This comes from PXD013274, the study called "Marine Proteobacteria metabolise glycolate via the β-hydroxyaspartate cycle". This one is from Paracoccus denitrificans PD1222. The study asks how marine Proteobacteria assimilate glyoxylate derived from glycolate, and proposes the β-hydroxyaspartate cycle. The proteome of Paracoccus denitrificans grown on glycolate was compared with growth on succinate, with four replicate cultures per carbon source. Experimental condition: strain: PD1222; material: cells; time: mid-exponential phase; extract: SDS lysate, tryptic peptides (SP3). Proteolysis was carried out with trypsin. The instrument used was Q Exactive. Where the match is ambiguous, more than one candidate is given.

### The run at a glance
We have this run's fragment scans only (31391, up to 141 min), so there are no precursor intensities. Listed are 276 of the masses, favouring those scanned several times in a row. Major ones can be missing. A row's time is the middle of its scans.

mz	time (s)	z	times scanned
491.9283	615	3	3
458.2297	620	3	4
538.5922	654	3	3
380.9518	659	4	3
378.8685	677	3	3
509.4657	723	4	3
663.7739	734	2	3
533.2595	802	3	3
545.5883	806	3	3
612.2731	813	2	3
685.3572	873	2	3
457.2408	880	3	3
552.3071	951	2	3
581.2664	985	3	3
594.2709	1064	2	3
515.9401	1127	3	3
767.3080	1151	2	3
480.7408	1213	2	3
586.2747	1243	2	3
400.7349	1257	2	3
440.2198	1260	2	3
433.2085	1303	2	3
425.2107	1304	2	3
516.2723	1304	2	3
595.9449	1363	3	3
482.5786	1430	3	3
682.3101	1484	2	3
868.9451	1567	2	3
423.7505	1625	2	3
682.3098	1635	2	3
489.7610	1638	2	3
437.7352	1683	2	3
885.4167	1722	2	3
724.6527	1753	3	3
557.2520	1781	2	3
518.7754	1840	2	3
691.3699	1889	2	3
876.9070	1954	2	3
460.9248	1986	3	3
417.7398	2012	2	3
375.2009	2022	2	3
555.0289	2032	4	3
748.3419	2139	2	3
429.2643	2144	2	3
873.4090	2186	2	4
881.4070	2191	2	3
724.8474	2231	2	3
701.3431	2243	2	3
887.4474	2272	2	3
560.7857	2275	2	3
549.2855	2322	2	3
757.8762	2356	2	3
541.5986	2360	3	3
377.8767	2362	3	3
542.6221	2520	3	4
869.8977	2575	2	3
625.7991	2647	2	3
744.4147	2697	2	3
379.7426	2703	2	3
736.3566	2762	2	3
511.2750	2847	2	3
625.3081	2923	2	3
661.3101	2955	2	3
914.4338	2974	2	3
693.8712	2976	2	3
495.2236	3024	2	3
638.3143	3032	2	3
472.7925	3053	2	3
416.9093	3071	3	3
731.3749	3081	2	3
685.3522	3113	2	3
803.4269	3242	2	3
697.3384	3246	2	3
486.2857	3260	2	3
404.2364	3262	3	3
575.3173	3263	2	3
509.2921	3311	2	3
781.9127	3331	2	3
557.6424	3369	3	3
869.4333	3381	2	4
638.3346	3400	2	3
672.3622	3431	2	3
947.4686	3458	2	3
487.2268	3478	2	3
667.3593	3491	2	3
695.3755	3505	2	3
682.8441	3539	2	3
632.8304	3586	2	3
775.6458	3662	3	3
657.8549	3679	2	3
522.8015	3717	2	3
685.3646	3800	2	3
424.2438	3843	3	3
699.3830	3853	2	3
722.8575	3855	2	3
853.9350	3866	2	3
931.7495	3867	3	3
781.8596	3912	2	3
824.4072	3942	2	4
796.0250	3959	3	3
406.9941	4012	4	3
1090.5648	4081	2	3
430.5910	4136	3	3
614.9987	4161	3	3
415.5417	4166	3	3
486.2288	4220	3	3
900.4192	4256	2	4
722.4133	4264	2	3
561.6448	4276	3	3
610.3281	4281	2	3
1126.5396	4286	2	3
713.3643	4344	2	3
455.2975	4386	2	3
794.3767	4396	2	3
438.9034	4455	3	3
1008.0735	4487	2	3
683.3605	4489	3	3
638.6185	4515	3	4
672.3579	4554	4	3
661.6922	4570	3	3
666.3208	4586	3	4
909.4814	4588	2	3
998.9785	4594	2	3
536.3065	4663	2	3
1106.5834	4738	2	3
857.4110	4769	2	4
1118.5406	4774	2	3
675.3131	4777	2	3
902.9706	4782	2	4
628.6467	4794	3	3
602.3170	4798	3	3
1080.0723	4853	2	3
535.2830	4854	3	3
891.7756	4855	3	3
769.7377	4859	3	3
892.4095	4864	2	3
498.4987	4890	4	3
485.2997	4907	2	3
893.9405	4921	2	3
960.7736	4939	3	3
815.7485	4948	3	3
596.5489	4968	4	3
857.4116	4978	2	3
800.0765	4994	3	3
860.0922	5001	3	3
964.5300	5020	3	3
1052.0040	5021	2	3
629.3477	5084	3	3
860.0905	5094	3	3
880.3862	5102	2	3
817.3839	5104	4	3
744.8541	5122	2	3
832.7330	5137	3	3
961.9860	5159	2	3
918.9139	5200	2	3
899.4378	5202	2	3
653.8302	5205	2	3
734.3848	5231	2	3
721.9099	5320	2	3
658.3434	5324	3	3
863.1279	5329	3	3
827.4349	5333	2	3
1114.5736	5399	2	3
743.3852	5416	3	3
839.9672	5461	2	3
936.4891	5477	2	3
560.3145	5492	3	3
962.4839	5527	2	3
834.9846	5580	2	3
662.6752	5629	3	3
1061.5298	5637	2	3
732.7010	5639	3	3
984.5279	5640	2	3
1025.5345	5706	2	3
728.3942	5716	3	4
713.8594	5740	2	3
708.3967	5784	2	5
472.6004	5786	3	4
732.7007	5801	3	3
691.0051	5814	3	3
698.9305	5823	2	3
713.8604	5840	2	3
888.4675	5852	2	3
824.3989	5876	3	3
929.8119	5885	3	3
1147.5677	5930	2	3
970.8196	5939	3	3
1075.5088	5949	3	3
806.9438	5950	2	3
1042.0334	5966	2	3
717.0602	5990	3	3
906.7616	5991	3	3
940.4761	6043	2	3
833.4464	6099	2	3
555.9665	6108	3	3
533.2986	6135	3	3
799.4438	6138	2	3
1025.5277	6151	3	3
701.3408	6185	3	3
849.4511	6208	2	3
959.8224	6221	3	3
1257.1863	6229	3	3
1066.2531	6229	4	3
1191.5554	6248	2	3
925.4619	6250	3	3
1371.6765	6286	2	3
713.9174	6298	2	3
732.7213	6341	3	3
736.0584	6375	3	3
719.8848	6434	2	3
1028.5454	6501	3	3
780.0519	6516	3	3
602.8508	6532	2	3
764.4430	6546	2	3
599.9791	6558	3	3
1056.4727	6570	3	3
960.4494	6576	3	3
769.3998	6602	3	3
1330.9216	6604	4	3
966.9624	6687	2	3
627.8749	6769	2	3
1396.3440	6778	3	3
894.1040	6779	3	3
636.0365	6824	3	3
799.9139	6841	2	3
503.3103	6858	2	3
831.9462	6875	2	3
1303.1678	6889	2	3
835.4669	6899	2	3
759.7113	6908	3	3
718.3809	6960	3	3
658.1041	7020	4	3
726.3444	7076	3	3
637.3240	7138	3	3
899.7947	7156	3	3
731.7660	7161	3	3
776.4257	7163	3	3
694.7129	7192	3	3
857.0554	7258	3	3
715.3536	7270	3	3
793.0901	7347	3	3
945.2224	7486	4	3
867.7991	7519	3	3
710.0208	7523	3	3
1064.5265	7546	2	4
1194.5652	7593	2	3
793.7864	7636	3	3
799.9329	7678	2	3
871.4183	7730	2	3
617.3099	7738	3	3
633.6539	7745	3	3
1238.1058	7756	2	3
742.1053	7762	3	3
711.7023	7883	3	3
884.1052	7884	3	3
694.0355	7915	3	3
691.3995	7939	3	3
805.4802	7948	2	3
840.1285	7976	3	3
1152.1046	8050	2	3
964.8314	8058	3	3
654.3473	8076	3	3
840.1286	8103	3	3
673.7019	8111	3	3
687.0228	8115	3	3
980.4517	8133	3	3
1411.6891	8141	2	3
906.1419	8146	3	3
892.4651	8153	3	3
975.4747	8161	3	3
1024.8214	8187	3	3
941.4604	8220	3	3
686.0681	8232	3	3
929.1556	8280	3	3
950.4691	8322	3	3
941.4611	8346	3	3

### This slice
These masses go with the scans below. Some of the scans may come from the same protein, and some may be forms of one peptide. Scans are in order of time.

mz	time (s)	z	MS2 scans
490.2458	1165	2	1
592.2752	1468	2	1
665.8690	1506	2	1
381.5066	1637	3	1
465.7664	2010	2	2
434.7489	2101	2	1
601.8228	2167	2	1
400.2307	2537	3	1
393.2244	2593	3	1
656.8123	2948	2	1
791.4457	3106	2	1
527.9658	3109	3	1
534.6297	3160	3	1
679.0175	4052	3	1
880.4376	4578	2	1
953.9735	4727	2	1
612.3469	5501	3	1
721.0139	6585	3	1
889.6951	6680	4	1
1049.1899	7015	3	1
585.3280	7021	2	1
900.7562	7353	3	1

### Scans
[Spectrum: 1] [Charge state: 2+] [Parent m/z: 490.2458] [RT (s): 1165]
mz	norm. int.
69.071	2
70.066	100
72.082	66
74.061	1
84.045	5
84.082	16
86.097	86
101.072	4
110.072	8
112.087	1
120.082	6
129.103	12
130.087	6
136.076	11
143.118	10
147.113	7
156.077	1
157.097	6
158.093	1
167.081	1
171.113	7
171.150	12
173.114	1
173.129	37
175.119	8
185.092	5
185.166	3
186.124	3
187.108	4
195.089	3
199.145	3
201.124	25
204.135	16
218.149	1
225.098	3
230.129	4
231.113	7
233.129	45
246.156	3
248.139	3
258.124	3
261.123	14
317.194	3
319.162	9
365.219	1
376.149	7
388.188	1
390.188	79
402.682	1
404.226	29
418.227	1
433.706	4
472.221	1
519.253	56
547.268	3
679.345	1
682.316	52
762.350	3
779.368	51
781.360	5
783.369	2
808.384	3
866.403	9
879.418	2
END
Shortlist:
1. ISPYDSAAR (confidence 99%)
Source protein: Peptide chain release factor 2 (prfB, A1B318)
Fragment annotation: imm P at 70.066 | imm L/I at 86.097 | imm R-NH3 at 112.087 | imm Y at 136.076 | int(SP-CO) at 157.097 | y1-NH3 at 158.093 | int(SP-H2O) at 167.081 | a2 at 173.129 | y1 at 175.119 | int(SP) at 185.092 | b2 at 201.124 | int(PY-CO) at 233.129 | y2 at 246.156 | int(PY) at 261.123 | y3 at 317.194 | int(PYD) at 376.149 | y7(2+) at 390.188 | y4 at 404.226 | y8(2+) at 433.706 | y5 at 519.253 | y6 at 682.316 | y7-NH3 at 762.350 | y7 at 779.368 | y8 at 866.403
Another precursor seems to contribute: VAENEAFAK (2+), giving y1 at 147.113 | b2 at 171.113 | y2 at 218.149 | y3 at 365.219 | y6 at 679.345 | y7 at 808.384 | y8 at 879.418

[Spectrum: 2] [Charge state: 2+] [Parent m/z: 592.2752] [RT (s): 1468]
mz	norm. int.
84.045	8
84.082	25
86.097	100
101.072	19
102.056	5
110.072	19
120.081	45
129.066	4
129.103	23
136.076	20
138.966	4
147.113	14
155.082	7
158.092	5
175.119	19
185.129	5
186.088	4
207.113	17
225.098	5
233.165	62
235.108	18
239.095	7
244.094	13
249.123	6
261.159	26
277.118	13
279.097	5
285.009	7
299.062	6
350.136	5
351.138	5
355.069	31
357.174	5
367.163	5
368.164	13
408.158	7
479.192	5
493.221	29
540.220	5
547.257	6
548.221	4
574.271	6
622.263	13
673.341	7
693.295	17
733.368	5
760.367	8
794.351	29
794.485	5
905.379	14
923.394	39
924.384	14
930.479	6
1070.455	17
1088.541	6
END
Shortlist:
1. IFETAEGC[Carbamidomethyl]TR (confidence 99%)
Source protein: Xylose isomerase domain protein TIM barrel (Pden_0229, A1AYJ9)
Fragment annotation: imm E-H2O at 84.045 | imm L/I at 86.097 | imm E at 102.056 | imm F at 120.081 | y1-NH3 at 158.092 | y1 at 175.119 | a2 at 233.165 | int(FE-CO) at 249.123 | b2 at 261.159 | int(FE) at 277.118 | y4 at 493.221 | y5 at 622.263 | y6 at 693.295 | y7 at 794.351 | y8-H2O at 905.379 | y8 at 923.394 | y9 at 1070.455

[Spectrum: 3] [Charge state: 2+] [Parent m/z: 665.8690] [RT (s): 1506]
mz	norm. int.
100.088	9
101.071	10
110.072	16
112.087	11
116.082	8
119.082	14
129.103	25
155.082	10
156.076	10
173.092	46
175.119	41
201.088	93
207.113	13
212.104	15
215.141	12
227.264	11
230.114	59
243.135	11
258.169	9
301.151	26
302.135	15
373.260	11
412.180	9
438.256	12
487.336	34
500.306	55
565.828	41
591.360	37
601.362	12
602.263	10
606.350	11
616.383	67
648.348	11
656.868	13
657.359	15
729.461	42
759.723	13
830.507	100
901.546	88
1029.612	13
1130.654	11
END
Shortlist:
1. AETQATIEAIRK (confidence 99%)
Source protein: Peptide chain release factor 2 (prfB, A1B318)
Fragment annotation: imm Q at 101.071 | imm R-NH3 at 112.087 | y1-H2O at 129.103 | a2 at 173.092 | b2 at 201.088 | int(TQ-H2O) at 212.104 | int(TI) at 215.141 | int(TQ) at 230.114 | int(IE) at 243.135 | int(TQA) at 301.151 | b3 at 302.135 | b4-H2O at 412.180 | y4 at 487.336 | y10(2+) at 565.828 | y5 at 616.383 | precursor-H2O(2+) at 656.868 | precursor-NH3(2+) at 657.359 | y6 at 729.461 | y7 at 830.507 | y8 at 901.546 | y9 at 1029.612 | y10 at 1130.654

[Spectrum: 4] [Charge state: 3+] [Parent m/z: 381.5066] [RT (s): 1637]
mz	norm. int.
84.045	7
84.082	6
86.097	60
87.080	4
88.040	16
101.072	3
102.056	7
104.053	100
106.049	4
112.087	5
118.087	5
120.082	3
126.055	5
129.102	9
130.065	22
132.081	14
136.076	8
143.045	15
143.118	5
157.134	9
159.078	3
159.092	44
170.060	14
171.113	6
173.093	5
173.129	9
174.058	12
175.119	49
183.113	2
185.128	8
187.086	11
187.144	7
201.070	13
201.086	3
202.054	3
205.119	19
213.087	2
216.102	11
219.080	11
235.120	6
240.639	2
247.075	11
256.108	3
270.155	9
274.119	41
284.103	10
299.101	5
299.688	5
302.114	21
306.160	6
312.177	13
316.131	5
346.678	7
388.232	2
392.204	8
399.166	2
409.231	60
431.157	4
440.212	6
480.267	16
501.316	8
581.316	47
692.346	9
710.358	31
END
Shortlist:
1. MDWETAPHR (confidence 99%)
Source protein: Peptide chain release factor 2 (prfB, A1B318)
Fragment annotation: imm E-H2O at 84.045 | imm D at 88.040 | imm E at 102.056 | imm M at 104.053 | imm R-NH3 at 112.087 | imm W at 159.092 | int(TA) at 173.093 | y1 at 175.119 | y3(2+) at 205.119 | a2 at 219.080 | int(PH) at 235.120 | y4(2+) at 240.639 | b2 at 247.075 | int(DW-CO) at 274.119 | int(DW) at 302.114 | y2 at 312.177 | int(WE) at 316.131 | y6-H2O(2+) at 346.678 | y3-NH3 at 392.204 | y3 at 409.231 | int(DWE) at 431.157 | y7-NH3(2+) at 440.212 | y4 at 480.267 | y5 at 581.316 | y6-H2O at 692.346 | y6 at 710.358

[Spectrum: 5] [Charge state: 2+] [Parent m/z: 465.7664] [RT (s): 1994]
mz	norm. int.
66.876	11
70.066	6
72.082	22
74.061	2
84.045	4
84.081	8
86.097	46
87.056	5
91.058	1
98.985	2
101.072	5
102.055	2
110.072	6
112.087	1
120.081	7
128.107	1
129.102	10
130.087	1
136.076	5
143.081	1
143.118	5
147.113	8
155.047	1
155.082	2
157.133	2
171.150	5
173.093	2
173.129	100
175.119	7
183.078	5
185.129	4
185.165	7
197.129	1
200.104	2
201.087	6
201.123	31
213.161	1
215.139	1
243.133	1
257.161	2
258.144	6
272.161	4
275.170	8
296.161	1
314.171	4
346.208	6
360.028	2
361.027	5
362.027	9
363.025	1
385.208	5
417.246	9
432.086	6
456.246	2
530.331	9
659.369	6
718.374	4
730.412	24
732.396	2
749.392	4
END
Shortlist:
1. SLAELAAQK (confidence 99%)
Source protein: Peptide chain release factor 2 (prfB, A1B318)
Fragment annotation: imm E-H2O at 84.045 | imm K-NH3 at 84.081 | imm L/I at 86.097 | imm Q at 101.072 | imm E at 102.055 | y1-H2O at 129.102 | y1-NH3 at 130.087 | int(AA) at 143.081 | y1 at 147.113 | int(LA-CO) at 157.133 | int(AE-CO) at 173.093 | a2 at 173.129 | int(AE-H2O) at 183.078 | int(LA) at 185.129 | int(AQ) at 200.104 | int(AE) at 201.087 | b2 at 201.123 | int(EL-CO) at 215.139 | int(EL) at 243.133 | y2-H2O at 257.161 | y2-NH3 at 258.144 | b3 at 272.161 | y2 at 275.170 | int(LAE-H2O) at 296.161 | int(LAE) at 314.171 | y3 at 346.208 | int(AELA) at 385.208 | y4 at 417.246 | y5 at 530.331 | y6 at 659.369 | y7 at 730.412

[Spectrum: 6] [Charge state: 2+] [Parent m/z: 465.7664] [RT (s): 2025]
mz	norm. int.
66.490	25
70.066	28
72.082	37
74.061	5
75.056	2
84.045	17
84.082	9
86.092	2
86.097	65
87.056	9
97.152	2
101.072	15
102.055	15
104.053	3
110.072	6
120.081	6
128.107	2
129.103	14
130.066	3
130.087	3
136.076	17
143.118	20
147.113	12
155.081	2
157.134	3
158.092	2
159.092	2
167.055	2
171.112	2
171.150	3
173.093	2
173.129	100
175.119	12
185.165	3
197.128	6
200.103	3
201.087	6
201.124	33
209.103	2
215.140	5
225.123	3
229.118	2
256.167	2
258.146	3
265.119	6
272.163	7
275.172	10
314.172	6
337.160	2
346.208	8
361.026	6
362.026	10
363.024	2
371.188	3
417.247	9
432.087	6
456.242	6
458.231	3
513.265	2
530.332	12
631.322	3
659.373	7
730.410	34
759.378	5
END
Same precursor as scan 5. The peaks in common include that scan's b3, y1, y2, y3, y4, y5, y6 and y7.
Shortlist:
1. SLAELAAQK (confidence 99%)
Source protein: Peptide chain release factor 2 (prfB, A1B318)
Fragment annotation: imm E-H2O at 84.045 | imm K-NH3 at 84.082 | imm L/I at 86.097 | imm Q at 101.072 | imm E at 102.055 | y1-H2O at 129.103 | y1-NH3 at 130.087 | y1 at 147.113 | int(AE-CO) at 173.093 | a2 at 173.129 | int(AQ) at 200.103 | int(AE) at 201.087 | b2 at 201.124 | int(LAA) at 256.167 | y2-NH3 at 258.146 | b3 at 272.163 | y2 at 275.172 | int(LAE) at 314.172 | y3 at 346.208 | y4 at 417.247 | y5 at 530.332 | y6 at 659.373 | y7 at 730.410

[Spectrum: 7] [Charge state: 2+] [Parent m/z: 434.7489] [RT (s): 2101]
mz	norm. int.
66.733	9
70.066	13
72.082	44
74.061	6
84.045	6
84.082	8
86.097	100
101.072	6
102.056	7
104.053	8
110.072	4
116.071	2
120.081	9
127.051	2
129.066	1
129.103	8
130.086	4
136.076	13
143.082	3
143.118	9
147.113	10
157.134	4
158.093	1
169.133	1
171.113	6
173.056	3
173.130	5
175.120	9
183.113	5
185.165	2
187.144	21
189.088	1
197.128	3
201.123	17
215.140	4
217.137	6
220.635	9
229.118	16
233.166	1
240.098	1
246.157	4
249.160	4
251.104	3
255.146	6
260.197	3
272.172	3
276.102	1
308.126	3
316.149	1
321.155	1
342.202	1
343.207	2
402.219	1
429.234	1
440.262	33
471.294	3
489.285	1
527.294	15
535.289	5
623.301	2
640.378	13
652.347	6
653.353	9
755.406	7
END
Shortlist:
1. LDLSPAPR (confidence 99%)
Source protein: Smr protein/MutS2 (Pden_2787, A1B5S7)
Fragment annotation: imm P at 70.066 | imm L/I at 86.097 | y1-NH3 at 158.093 | y1 at 175.120 | a2 at 201.123 | y4(2+) at 220.635 | b2 at 229.118 | y2-NH3 at 255.146 | y2 at 272.172 | int(DLS) at 316.149 | b3 at 342.202 | y3 at 343.207 | b4 at 429.234 | y4 at 440.262 | y5 at 527.294 | y6 at 640.378 | y7 at 755.406

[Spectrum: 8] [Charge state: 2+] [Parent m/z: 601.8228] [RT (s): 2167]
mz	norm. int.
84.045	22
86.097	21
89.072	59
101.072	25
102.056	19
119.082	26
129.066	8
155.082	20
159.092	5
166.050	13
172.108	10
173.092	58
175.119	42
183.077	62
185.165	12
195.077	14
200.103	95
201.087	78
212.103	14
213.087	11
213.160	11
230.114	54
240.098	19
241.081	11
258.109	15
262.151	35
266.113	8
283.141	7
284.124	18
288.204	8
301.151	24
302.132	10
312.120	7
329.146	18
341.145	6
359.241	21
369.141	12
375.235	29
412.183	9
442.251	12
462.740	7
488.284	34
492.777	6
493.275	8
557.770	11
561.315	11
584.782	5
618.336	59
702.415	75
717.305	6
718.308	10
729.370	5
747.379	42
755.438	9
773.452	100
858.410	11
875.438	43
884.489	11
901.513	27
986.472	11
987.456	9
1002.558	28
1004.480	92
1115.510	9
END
Against scan 3, the neutral mass is about 128.09 Da lighter. Recurring here: scan 3's b2 and b3. Moved by the same mass: that scan's y4 to 359.241 (y3 here), y5 to 488.284 (y4 here), y7 to 702.415 (y6 here), y8 to 773.452 (y7 here), y9 to 901.513 (y8 here).
Shortlist:
1. AETQATIEAIR (confidence 99%)
Source protein: Peptide chain release factor 2 (prfB, A1B318)
Fragment annotation: imm E-H2O at 84.045 | imm L/I at 86.097 | imm Q at 101.072 | imm E at 102.056 | int(QA-CO) at 172.108 | a2 at 173.092 | y1 at 175.119 | b2-H2O at 183.077 | int(QA) at 200.103 | b2 at 201.087 | int(TQ-H2O) at 212.103 | int(TQ) at 230.114 | int(TQA-H2O) at 283.141 | b3-H2O at 284.124 | y2 at 288.204 | int(TQA) at 301.151 | b3 at 302.132 | y3 at 359.241 | b4-H2O at 412.183 | y8-H2O(2+) at 442.251 | y4 at 488.284 | y9-H2O(2+) at 492.777 | y9-NH3(2+) at 493.275 | y6 at 702.415 | y7-H2O at 755.438 | y7 at 773.452 | y8-NH3 at 884.489 | y8 at 901.513 | y9 at 1002.558

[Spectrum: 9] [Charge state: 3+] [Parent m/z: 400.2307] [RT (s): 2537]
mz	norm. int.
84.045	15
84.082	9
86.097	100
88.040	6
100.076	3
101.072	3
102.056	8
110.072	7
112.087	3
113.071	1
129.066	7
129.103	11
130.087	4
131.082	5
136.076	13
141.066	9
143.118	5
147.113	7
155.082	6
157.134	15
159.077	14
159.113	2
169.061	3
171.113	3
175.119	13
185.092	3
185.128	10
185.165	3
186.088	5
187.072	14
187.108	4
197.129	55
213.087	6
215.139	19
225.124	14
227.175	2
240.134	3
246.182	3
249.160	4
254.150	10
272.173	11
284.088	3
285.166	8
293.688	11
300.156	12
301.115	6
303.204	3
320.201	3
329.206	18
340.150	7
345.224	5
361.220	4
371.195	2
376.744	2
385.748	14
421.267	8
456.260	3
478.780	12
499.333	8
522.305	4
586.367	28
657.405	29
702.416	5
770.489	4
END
Shortlist:
1. ELDALASVKPR (confidence 99%)
Source protein: Xylose isomerase domain protein TIM barrel (Pden_0229, A1AYJ9)
Fragment annotation: imm E-H2O at 84.045 | imm K-NH3 at 84.082 | imm L/I at 86.097 | imm D at 88.040 | a1 at 102.056 | imm R-NH3 at 112.087 | int(AS-CO) at 131.082 | int(AS-H2O) at 141.066 | int(AL-CO) at 157.134 | int(AS) at 159.077 | int(SV-CO) at 159.113 | y1 at 175.119 | int(AL) at 185.128 | int(DA) at 187.072 | int(SV) at 187.108 | a2 at 215.139 | b2-H2O at 225.124 | y2 at 272.173 | y5(2+) at 293.688 | int(LDA) at 300.156 | y6-H2O(2+) at 320.201 | y6(2+) at 329.206 | b3-H2O at 340.150 | int(DALA) at 371.195 | y7-H2O(2+) at 376.744 | y7(2+) at 385.748 | y8(2+) at 421.267 | y9(2+) at 478.780 | y4 at 499.333 | y5 at 586.367 | y6 at 657.405 | y7 at 770.489

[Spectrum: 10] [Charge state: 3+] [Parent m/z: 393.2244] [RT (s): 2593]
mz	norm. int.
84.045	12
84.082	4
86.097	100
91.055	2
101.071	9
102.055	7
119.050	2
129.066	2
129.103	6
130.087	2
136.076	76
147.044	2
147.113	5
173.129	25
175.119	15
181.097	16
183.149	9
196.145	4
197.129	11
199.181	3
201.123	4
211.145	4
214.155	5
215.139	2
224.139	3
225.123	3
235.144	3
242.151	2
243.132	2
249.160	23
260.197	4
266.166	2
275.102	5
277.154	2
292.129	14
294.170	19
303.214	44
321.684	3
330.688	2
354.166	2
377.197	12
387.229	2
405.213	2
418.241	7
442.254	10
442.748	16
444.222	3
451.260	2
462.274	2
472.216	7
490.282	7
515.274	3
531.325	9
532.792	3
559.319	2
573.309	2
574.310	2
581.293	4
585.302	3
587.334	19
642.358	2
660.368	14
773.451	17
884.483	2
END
Shortlist:
1. LYQLELDKR (confidence 99%)
Source protein: Peptide chain release factor 2 (prfB, A1B318)
Fragment annotation: imm E-H2O at 84.045 | imm K-NH3 at 84.082 | imm L/I at 86.097 | imm Q at 101.071 | imm E at 102.055 | imm Y at 136.076 | y1 at 175.119 | int(QL-CO) at 214.155 | int(LE-CO) at 215.139 | int(LE-H2O) at 225.123 | int(QL) at 242.151 | int(LE) at 243.132 | a2 at 249.160 | y4(2+) at 266.166 | b2 at 277.154 | int(YQ) at 292.129 | y2 at 303.214 | y5-H2O(2+) at 321.684 | y5(2+) at 330.688 | y6(2+) at 387.229 | b3 at 405.213 | y3 at 418.241 | y7-H2O(2+) at 442.254 | y7-NH3(2+) at 442.748 | y7(2+) at 451.260 | y4 at 531.325 | y8(2+) at 532.792 | y5-H2O at 642.358 | y5 at 660.368 | y6 at 773.451 | y7-NH3 at 884.483

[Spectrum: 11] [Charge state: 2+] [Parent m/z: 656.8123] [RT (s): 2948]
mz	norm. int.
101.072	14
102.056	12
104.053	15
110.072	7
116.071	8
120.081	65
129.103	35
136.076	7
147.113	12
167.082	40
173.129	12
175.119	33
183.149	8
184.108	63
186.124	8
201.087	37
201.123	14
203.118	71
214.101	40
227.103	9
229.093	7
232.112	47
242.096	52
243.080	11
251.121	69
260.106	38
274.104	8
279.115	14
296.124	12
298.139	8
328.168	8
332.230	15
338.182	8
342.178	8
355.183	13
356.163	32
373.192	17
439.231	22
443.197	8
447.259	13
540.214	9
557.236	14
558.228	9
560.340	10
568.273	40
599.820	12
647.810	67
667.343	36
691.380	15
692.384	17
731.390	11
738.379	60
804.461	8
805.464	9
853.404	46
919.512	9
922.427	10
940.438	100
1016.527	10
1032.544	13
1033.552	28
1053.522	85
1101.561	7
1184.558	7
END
Shortlist:
1. QMLSDAVETYR (confidence 99%)
Source protein: Peptide chain release factor 2 (prfB, A1B318)
Fragment annotation: a1 at 101.072 | imm E at 102.056 | imm M at 104.053 | imm Y at 136.076 | int(LS-CO) at 173.129 | y1 at 175.119 | int(LS) at 201.123 | a2 at 232.112 | b2-H2O at 242.096 | b2-NH3 at 243.080 | b2 at 260.106 | int(SDA) at 274.104 | y2 at 338.182 | b3-H2O at 355.183 | b3-NH3 at 356.163 | b3 at 373.192 | y3 at 439.231 | b4-NH3 at 443.197 | b5-H2O at 557.236 | b5-NH3 at 558.228 | y4 at 568.273 | precursor-H2O(2+) at 647.810 | y5 at 667.343 | y6 at 738.379 | y7 at 853.404 | y8-H2O at 922.427 | y8 at 940.438 | y9 at 1053.522 | y10 at 1184.558
Another precursor seems to contribute: FMNNLMIDGKK (2+), giving y1 at 147.113 | b2 at 279.115 | y3 at 332.230 | y4 at 447.259 | y5 at 560.340 | y6 at 691.380 | y7 at 804.461

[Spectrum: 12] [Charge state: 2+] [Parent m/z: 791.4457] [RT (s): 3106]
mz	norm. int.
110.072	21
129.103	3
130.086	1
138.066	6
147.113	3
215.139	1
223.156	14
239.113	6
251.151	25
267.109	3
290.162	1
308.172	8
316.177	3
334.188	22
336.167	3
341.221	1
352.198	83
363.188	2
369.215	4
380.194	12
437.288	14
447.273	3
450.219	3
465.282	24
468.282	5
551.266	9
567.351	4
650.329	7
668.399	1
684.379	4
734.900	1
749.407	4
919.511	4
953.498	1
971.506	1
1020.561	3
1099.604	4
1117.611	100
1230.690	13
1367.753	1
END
Shortlist:
1. ITHLPTGIVVTSSEK (confidence 99%)
Source protein: Peptide chain release factor 2 (prfB, A1B318)
Fragment annotation: imm H at 110.072 | y1-H2O at 129.103 | y1-NH3 at 130.086 | y1 at 147.113 | b2 at 215.139 | int(HL-CO) at 223.156 | int(TH) at 239.113 | int(HL) at 251.151 | b3-H2O at 334.188 | b3 at 352.198 | y3 at 363.188 | int(LPTG) at 369.215 | a4 at 437.288 | b4-H2O at 447.273 | y4 at 450.219 | b4 at 465.282 | int(PTGIV) at 468.282 | y5 at 551.266 | int(PTGIVV) at 567.351 | y6 at 650.329 | y13(2+) at 684.379 | y14(2+) at 734.900 | y7 at 749.407 | y9 at 919.511 | y10 at 1020.561 | y11-H2O at 1099.604 | y11 at 1117.611 | y12 at 1230.690 | y13 at 1367.753

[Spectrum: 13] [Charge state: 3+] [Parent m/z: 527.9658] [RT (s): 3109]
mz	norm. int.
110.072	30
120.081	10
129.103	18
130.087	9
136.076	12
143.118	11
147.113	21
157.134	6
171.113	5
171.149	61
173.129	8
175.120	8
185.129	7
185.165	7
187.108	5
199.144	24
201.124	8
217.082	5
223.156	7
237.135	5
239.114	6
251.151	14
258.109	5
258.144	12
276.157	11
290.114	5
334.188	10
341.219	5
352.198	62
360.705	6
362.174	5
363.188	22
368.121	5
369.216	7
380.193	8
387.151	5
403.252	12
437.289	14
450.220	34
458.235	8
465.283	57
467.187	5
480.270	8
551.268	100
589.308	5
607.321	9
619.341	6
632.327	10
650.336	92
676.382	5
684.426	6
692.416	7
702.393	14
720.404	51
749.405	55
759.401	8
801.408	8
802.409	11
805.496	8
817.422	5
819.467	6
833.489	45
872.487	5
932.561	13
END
The same neutral mass as scan 12, in a different charge state and at about the same time. Shared peaks include that scan's b3, b4, y1, y3, y4, y5, y6 and y7.
Shortlist:
1. ITHLPTGIVVTSSEK (confidence 99%)
Source protein: Peptide chain release factor 2 (prfB, A1B318)
Fragment annotation: imm H at 110.072 | y1-H2O at 129.103 | y1-NH3 at 130.087 | int(GI-CO) at 143.118 | y1 at 147.113 | int(GI) at 171.113 | int(VV-CO) at 171.149 | int(VT-CO) at 173.129 | int(VV) at 199.144 | int(VT) at 201.124 | int(SE) at 217.082 | int(HL-CO) at 223.156 | int(TH) at 239.114 | int(HL) at 251.151 | y2-H2O at 258.144 | y2 at 276.157 | b3-H2O at 334.188 | b3 at 352.198 | b7(2+) at 360.705 | y3 at 363.188 | int(LPTG) at 369.216 | a4 at 437.289 | y4 at 450.220 | b4 at 465.283 | y5 at 551.268 | y6-H2O at 632.327 | y6 at 650.336 | b7-H2O at 702.393 | b7 at 720.404 | y7 at 749.405 | a8 at 805.496 | b8 at 833.489 | b9 at 932.561

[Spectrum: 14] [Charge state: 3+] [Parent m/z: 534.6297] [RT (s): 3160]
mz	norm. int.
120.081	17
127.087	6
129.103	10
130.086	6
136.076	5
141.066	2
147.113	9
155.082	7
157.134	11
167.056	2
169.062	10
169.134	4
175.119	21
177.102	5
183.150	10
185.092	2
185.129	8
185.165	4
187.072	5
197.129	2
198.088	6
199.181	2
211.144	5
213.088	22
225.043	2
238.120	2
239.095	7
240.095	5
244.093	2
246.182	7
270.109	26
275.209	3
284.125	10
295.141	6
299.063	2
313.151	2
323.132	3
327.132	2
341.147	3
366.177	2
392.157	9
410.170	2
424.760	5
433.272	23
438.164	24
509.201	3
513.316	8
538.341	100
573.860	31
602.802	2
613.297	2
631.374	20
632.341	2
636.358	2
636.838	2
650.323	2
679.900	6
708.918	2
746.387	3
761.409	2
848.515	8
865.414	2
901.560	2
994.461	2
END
Shortlist:
1. EGGPDAPLPVRPGALR (confidence 99%)
Source protein: Smr protein/MutS2 (Pden_2787, A1B5S7)
Fragment annotation: int(GP-CO) at 127.087 | int(GP) at 155.082 | int(AL-CO) at 157.134 | b2-H2O at 169.062 | int(PV-CO) at 169.134 | y1 at 175.119 | int(PL-CO) at 183.150 | int(PD-CO) at 185.092 | int(AL) at 185.129 | b2 at 187.072 | int(PV) at 197.129 | int(PL) at 211.144 | int(PD) at 213.088 | b3 at 244.093 | int(GPD) at 270.109 | int(PDA) at 284.125 | a4 at 313.151 | b4-H2O at 323.132 | int(GGPD) at 327.132 | b4 at 341.147 | y8-NH3(2+) at 424.760 | y8(2+) at 433.272 | b5-H2O at 438.164 | b6-H2O at 509.201 | y5 at 513.316 | y10(2+) at 538.341 | y11(2+) at 573.860 | y12(2+) at 631.374 | y13(2+) at 679.900 | y8-NH3 at 848.515

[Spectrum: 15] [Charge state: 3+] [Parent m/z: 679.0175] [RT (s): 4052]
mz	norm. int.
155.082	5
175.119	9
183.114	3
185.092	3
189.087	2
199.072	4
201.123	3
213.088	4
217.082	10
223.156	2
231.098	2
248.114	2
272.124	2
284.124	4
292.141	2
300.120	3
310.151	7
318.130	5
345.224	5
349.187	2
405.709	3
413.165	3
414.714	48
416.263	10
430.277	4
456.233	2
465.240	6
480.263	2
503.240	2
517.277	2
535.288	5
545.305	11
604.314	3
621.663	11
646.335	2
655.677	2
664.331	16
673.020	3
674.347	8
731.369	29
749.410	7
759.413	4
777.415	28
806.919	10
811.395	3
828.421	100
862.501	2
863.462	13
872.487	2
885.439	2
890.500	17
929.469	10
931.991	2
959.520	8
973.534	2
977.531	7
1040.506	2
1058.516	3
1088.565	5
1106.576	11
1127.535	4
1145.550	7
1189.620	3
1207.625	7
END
Shortlist:
1. KGYSVELLSETPGEEAGIR (confidence 99%)
Source protein: Peptide chain release factor 2 (prfB, A1B318)
Fragment annotation: int(PG) at 155.082 | y1 at 175.119 | int(LS-H2O) at 183.114 | int(SE-CO) at 189.087 | int(SE-H2O) at 199.072 | int(LS) at 201.123 | int(ET-H2O) at 213.088 | int(SE) at 217.082 | int(ET) at 231.098 | int(PGE) at 284.124 | int(SET-H2O) at 300.120 | int(SET) at 318.130 | y3 at 345.224 | b3 at 349.187 | y8-H2O(2+) at 405.709 | int(PGEE) at 413.165 | y8(2+) at 414.714 | y4 at 416.263 | y9-H2O(2+) at 456.233 | y9(2+) at 465.240 | b9-H2O(2+) at 480.263 | b5-H2O at 517.277 | b5 at 535.288 | y5 at 545.305 | b11(2+) at 604.314 | b6 at 664.331 | precursor-H2O(3+) at 673.020 | y6 at 674.347 | y7 at 731.369 | b7 at 777.415 | y8-NH3 at 811.395 | y8 at 828.421 | a8 at 862.501 | b8-H2O at 872.487 | b8 at 890.500 | y9 at 929.469 | b9-H2O at 959.520 | b9 at 977.531 | y10-H2O at 1040.506 | y10 at 1058.516 | b10-H2O at 1088.565 | b10 at 1106.576 | y11-H2O at 1127.535 | y11 at 1145.550 | b11-H2O at 1189.620 | b11 at 1207.625

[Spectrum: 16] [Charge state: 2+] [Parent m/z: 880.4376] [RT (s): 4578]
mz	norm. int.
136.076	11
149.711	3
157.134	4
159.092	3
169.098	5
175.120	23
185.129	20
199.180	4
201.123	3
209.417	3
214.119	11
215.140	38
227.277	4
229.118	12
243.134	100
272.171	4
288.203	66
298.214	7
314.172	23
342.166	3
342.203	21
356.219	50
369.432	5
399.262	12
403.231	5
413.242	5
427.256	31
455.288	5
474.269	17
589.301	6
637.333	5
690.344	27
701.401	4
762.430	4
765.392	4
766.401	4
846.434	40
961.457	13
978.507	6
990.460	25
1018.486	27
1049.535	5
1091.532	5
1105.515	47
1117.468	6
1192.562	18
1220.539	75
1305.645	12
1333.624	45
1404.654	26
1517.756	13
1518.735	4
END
Shortlist:
1. IELALDSGDGVTDADLR (confidence 99%)
Source protein: Xylose isomerase domain protein TIM barrel (Pden_0229, A1AYJ9)
Fragment annotation: int(LA-CO) at 157.134 | y1 at 175.120 | int(LA) at 185.129 | int(VT) at 201.123 | a2 at 215.140 | int(LD) at 229.118 | b2 at 243.134 | y2 at 288.203 | int(LAL) at 298.214 | int(ELA) at 314.172 | b3 at 356.219 | a4 at 399.262 | y3 at 403.231 | int(LALD) at 413.242 | b4 at 427.256 | y4 at 474.269 | y5 at 589.301 | y6 at 690.344 | y8 at 846.434 | y9 at 961.457 | y10 at 1018.486 | y11 at 1105.515 | y12 at 1220.539 | y13 at 1333.624 | y14 at 1404.654 | y15 at 1517.756
Another precursor seems to contribute: VNYEAEKETGM[Oxidation]DGFANVQAYLDR (3+), giving b2 at 214.119 | y5 at 637.333 | y6 at 765.392 | y8 at 978.507 | y9 at 1049.535

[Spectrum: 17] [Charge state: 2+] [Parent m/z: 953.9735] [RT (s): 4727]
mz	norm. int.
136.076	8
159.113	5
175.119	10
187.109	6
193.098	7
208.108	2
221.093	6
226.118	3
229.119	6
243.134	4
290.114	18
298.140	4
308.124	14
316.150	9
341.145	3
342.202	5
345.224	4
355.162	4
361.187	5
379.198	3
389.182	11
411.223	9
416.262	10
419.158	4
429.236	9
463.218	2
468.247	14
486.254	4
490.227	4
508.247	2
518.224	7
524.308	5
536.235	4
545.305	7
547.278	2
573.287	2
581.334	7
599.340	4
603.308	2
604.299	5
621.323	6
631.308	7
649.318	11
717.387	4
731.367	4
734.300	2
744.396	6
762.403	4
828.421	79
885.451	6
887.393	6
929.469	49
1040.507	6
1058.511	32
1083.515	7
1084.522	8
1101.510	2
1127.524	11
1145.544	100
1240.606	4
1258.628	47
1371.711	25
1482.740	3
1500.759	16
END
Against scan 15, the neutral mass is about 128.10 Da lighter. Shared peaks include scan 15's y3, y4, y5, y7, y8, y9, y10 and y11. Moved by the same mass: that scan's b3 to 221.093 (b2 here), b6 to 536.235 (b5 here), b7 to 649.318 (b6 here), b8 to 762.403 (b7 here).
Shortlist:
1. GYSVELLSETPGEEAGIR (confidence 99%)
Source protein: Peptide chain release factor 2 (prfB, A1B318)
Fragment annotation: imm Y at 136.076 | int(SV-CO) at 159.113 | y1 at 175.119 | int(SV) at 187.109 | a2 at 193.098 | b2 at 221.093 | int(VE) at 229.119 | int(EL) at 243.134 | b3-H2O at 290.114 | int(SVE-H2O) at 298.140 | b3 at 308.124 | int(SVE) at 316.150 | int(VEL) at 342.202 | y3 at 345.224 | b4-H2O at 389.182 | y4 at 416.262 | int(SVEL) at 429.236 | b5-H2O at 518.224 | b5 at 536.235 | y5 at 545.305 | a6 at 621.323 | b6-H2O at 631.308 | b6 at 649.318 | y7 at 731.367 | b7-H2O at 744.396 | b7 at 762.403 | y8 at 828.421 | y9 at 929.469 | y10-H2O at 1040.507 | y10 at 1058.511 | y11-H2O at 1127.524 | y11 at 1145.544 | y12-H2O at 1240.606 | y12 at 1258.628 | y13 at 1371.711 | y14-H2O at 1482.740 | y14 at 1500.759

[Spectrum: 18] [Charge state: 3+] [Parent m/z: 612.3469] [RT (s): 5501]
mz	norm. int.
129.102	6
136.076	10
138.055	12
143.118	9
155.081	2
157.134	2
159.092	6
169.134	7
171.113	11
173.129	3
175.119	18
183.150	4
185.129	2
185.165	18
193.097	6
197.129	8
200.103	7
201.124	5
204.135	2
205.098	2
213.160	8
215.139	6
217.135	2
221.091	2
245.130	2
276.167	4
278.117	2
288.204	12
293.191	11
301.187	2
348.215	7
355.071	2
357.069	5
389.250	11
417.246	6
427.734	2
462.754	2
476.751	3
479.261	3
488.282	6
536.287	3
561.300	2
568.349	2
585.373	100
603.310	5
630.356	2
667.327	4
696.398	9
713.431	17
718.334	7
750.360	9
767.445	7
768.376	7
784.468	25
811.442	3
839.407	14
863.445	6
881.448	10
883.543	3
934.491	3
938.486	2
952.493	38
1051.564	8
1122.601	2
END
Shortlist:
1. IDLHGMTLAVAQPVLTR (confidence 99%)
Source protein: Smr protein/MutS2 (Pden_2787, A1B5S7)
Fragment annotation: int(AV-CO) at 143.118 | int(LA-CO) at 157.134 | int(PV-CO) at 169.134 | int(AV) at 171.113 | y1 at 175.119 | int(LA) at 185.129 | int(VL-CO) at 185.165 | int(PV) at 197.129 | int(AQ) at 200.103 | a2 at 201.124 | int(VL) at 213.160 | int(TL) at 215.139 | y2 at 276.167 | y5(2+) at 293.191 | y6-H2O(2+) at 348.215 | y3 at 389.250 | b9(2+) at 476.751 | b4 at 479.261 | b5 at 536.287 | y5-NH3 at 568.349 | y5 at 585.373 | b6 at 667.327 | y6-NH3 at 696.398 | y6 at 713.431 | b7-H2O at 750.360 | y7-NH3 at 767.445 | b7 at 768.376 | y7 at 784.468 | b8-H2O at 863.445 | b8 at 881.448 | y8 at 883.543 | b9-H2O at 934.491 | b9 at 952.493 | b10 at 1051.564 | b11 at 1122.601

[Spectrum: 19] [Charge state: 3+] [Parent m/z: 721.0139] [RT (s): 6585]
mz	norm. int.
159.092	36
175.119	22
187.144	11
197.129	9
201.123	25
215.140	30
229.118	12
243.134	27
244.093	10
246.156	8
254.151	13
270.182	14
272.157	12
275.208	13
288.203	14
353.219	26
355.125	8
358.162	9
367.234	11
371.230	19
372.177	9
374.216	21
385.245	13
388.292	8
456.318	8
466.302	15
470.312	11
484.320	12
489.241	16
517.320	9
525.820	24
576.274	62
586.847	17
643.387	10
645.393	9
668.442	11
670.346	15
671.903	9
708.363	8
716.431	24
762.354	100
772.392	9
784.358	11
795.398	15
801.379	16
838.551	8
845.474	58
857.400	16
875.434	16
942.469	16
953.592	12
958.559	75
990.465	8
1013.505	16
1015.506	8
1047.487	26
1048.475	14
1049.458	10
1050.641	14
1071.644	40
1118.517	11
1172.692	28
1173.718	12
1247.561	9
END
Shortlist:
1. LEELNAMIEAGDIWSDQAR (confidence 99%)
Source protein: Peptide chain release factor 2 (prfB, A1B318)
Fragment annotation: imm W at 159.092 | y1 at 175.119 | a2 at 215.140 | b2 at 243.134 | int(AGD) at 244.093 | y2 at 246.156 | b3 at 372.177 | y3 at 374.216 | y4 at 489.241 | y5 at 576.274 | b6 at 670.346 | y6 at 762.354 | b7-NH3 at 784.358 | b7 at 801.379 | y7 at 875.434 | y8 at 990.465 | y9 at 1047.487 | y10 at 1118.517 | y11 at 1247.561

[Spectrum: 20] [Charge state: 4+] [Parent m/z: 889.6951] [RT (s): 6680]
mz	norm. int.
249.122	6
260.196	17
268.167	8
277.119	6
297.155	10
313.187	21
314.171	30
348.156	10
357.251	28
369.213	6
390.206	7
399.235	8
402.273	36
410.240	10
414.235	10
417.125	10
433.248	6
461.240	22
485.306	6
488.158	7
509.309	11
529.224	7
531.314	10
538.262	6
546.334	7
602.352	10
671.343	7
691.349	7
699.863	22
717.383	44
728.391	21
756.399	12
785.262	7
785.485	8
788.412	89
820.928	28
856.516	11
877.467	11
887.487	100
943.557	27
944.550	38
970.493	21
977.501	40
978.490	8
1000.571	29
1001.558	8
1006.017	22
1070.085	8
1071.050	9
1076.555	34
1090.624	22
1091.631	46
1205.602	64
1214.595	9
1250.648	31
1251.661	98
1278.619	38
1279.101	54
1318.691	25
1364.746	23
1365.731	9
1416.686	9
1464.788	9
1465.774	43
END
Shortlist:
1. RIESELKDNAELIELGEAEGDDEIVADAEAALK (confidence 99%)
Source protein: Peptide chain release factor 2 (prfB, A1B318)
Fragment annotation: y2 at 260.196 | int(AEL) at 314.171 | b3 at 399.235 | y4 at 402.273 | int(EGDD) at 417.125 | y5 at 531.314 | y6 at 602.352 | y13-H2O(2+) at 671.343 | b12-NH3(2+) at 691.349 | b12(2+) at 699.863 | y7 at 717.383 | b6 at 728.391 | b13(2+) at 756.399 | y8 at 788.412 | b14(2+) at 820.928 | b15(2+) at 877.467 | y9 at 887.487 | b17(2+) at 970.493 | y10 at 1000.571 | b18(2+) at 1006.017 | b23(2+) at 1278.619 | y14 at 1416.686
Another precursor seems to contribute: VNVTLC[Carbamidomethyl]FSAAQAILAAK (2+), giving b3 at 313.187 | b4 at 414.235 | y8 at 785.485 | y10 at 943.557 | y11 at 1090.624 | y12 at 1250.648 | y14 at 1464.788

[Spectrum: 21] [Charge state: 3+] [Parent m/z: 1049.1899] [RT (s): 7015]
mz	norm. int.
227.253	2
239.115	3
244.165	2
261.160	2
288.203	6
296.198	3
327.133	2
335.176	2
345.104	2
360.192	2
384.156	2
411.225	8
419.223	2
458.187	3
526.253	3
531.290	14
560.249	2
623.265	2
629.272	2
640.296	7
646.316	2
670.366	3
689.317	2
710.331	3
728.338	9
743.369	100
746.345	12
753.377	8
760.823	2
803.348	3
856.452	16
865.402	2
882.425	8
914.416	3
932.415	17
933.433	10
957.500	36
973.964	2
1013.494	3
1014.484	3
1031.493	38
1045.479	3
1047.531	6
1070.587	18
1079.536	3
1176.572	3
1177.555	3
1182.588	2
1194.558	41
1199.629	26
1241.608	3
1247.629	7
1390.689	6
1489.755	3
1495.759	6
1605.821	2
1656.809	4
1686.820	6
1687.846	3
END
Shortlist:
1. HTSFSSVWVYPVVDDNIEITIPDNEIR (confidence 99%)
Source protein: Peptide chain release factor 2 (prfB, A1B318)
Fragment annotation: b2 at 239.115 | y2 at 288.203 | int(PVV) at 296.198 | int(DDN) at 345.104 | int(VYP) at 360.192 | int(PVVD) at 411.225 | int(DDNI) at 458.187 | int(PVVDD) at 526.253 | y4 at 531.290 | b5 at 560.249 | b6-H2O at 629.272 | int(PVVDDN) at 640.296 | y5 at 646.316 | b7-H2O at 728.338 | y6 at 743.369 | b7 at 746.345 | y7 at 856.452 | b8-H2O at 914.416 | b8 at 932.415 | y8 at 957.500 | b17(2+) at 973.964 | b9-H2O at 1013.494 | b9 at 1031.493 | y9 at 1070.587 | y10-NH3 at 1182.588 | b10 at 1194.558 | y10 at 1199.629 | b22-H2O(2+) at 1241.608 | b12 at 1390.689 | b13 at 1489.755 | y26-H2O(2+) at 1495.759 | y14 at 1656.809

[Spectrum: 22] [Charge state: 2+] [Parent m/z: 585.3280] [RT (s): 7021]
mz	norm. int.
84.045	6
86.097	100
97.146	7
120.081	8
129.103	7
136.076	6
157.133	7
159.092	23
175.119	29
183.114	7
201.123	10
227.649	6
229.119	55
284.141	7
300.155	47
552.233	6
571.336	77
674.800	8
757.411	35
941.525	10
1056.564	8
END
Shortlist:
1. LDALWPWLR (confidence 99%)
Source protein: Xylose isomerase domain protein TIM barrel (Pden_0229, A1AYJ9)
Fragment annotation: imm L/I at 86.097 | imm W at 159.092 | y1 at 175.119 | a2 at 201.123 | b2 at 229.119 | int(WP) at 284.141 | b3 at 300.155 | y4 at 571.336 | y5 at 757.411 | y8 at 1056.564

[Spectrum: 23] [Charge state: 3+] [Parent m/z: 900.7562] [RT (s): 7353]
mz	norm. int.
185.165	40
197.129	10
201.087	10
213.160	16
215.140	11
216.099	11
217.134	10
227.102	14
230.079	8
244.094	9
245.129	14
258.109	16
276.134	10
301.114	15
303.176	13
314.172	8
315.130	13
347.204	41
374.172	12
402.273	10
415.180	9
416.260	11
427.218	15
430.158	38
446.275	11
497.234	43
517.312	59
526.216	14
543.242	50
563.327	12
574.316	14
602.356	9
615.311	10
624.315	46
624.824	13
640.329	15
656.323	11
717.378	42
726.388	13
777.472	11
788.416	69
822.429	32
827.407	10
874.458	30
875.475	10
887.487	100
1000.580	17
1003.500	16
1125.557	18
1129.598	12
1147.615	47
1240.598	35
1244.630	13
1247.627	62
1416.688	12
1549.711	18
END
Relative to scan 20, this peptide measures about 855.50 Da lighter. Shared peaks include scan 20's y4, y6, y7, y8, y9, y10 and y14.
Shortlist:
1. DNAELIELGEAEGDDEIVADAEAALK (confidence 90%)
Source protein: Peptide chain release factor 2 (prfB, A1B318)
Fragment annotation: b2 at 230.079 | int(GEA) at 258.109 | b3 at 301.114 | int(AEL) at 314.172 | int(NAE) at 315.130 | y4 at 402.273 | b4 at 430.158 | b5-NH3 at 526.216 | b5 at 543.242 | y6 at 602.356 | b6 at 656.323 | y7 at 717.378 | y8 at 788.416 | y9 at 887.487 | y10 at 1000.580 | y11 at 1129.598 | y12 at 1244.630 | y14 at 1416.688

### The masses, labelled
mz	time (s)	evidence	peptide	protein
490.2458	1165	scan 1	ISPYDSAAR	prfB
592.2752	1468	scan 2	IFETAEGC[Carbamidomethyl]TR	Xylose isomerase domain protein TIM barrel (A1AYJ9)
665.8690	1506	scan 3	AETQATIEAIRK	prfB
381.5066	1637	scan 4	MDWETAPHR	prfB
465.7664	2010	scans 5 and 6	SLAELAAQK	prfB
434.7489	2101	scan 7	LDLSPAPR	Smr protein/MutS2 (A1B5S7)
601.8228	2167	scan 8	AETQATIEAIR	prfB
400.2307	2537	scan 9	ELDALASVKPR	Xylose isomerase domain protein TIM barrel (A1AYJ9)
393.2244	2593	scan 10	LYQLELDKR	prfB
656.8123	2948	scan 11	QMLSDAVETYR	prfB
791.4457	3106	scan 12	ITHLPTGIVVTSSEK	prfB
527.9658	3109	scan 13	ITHLPTGIVVTSSEK	prfB
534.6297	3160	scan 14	EGGPDAPLPVRPGALR	Smr protein/MutS2 (A1B5S7)
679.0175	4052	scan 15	KGYSVELLSETPGEEAGIR	prfB
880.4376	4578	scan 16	IELALDSGDGVTDADLR	Xylose isomerase domain protein TIM barrel (A1AYJ9)
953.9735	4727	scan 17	GYSVELLSETPGEEAGIR	prfB
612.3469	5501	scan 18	IDLHGMTLAVAQPVLTR	Smr protein/MutS2 (A1B5S7)
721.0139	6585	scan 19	LEELNAMIEAGDIWSDQAR	prfB
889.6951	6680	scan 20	RIESELKDNAELIELGEAEGDDEIVADAEAALK	prfB
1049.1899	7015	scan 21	HTSFSSVWVYPVVDDNIEITIPDNEIR	prfB
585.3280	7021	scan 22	LDALWPWLR	Xylose isomerase domain protein TIM barrel (A1AYJ9)
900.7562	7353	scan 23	DNAELIELGEAEGDDEIVADAEAALK	prfB

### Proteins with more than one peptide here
- Scans 1, 3, 4, 5, 6, 8, 10, 11, 12, 13, 15, 17, 19, 20, 21 and 23: 14 peptides of Peptide chain release factor 2 (prfB, A1B318). These scans cover residues 30-41, 50-77, 86-138, 184-202, 229-237, 239-265, 288-302 and 319-327 of its 402 residues.
- Scans 2, 9, 16 and 22: 4 peptides of Xylose isomerase domain protein TIM barrel (Pden_0229, A1AYJ9). These scans cover residues 44-54, 77-103 and 168-176 of its 265 residues.
- Scans 7, 14 and 18: 3 peptides of Smr protein/MutS2 (Pden_2787, A1B5S7). These scans cover residues 75-82, 111-127 and 149-164 of its 202 residues.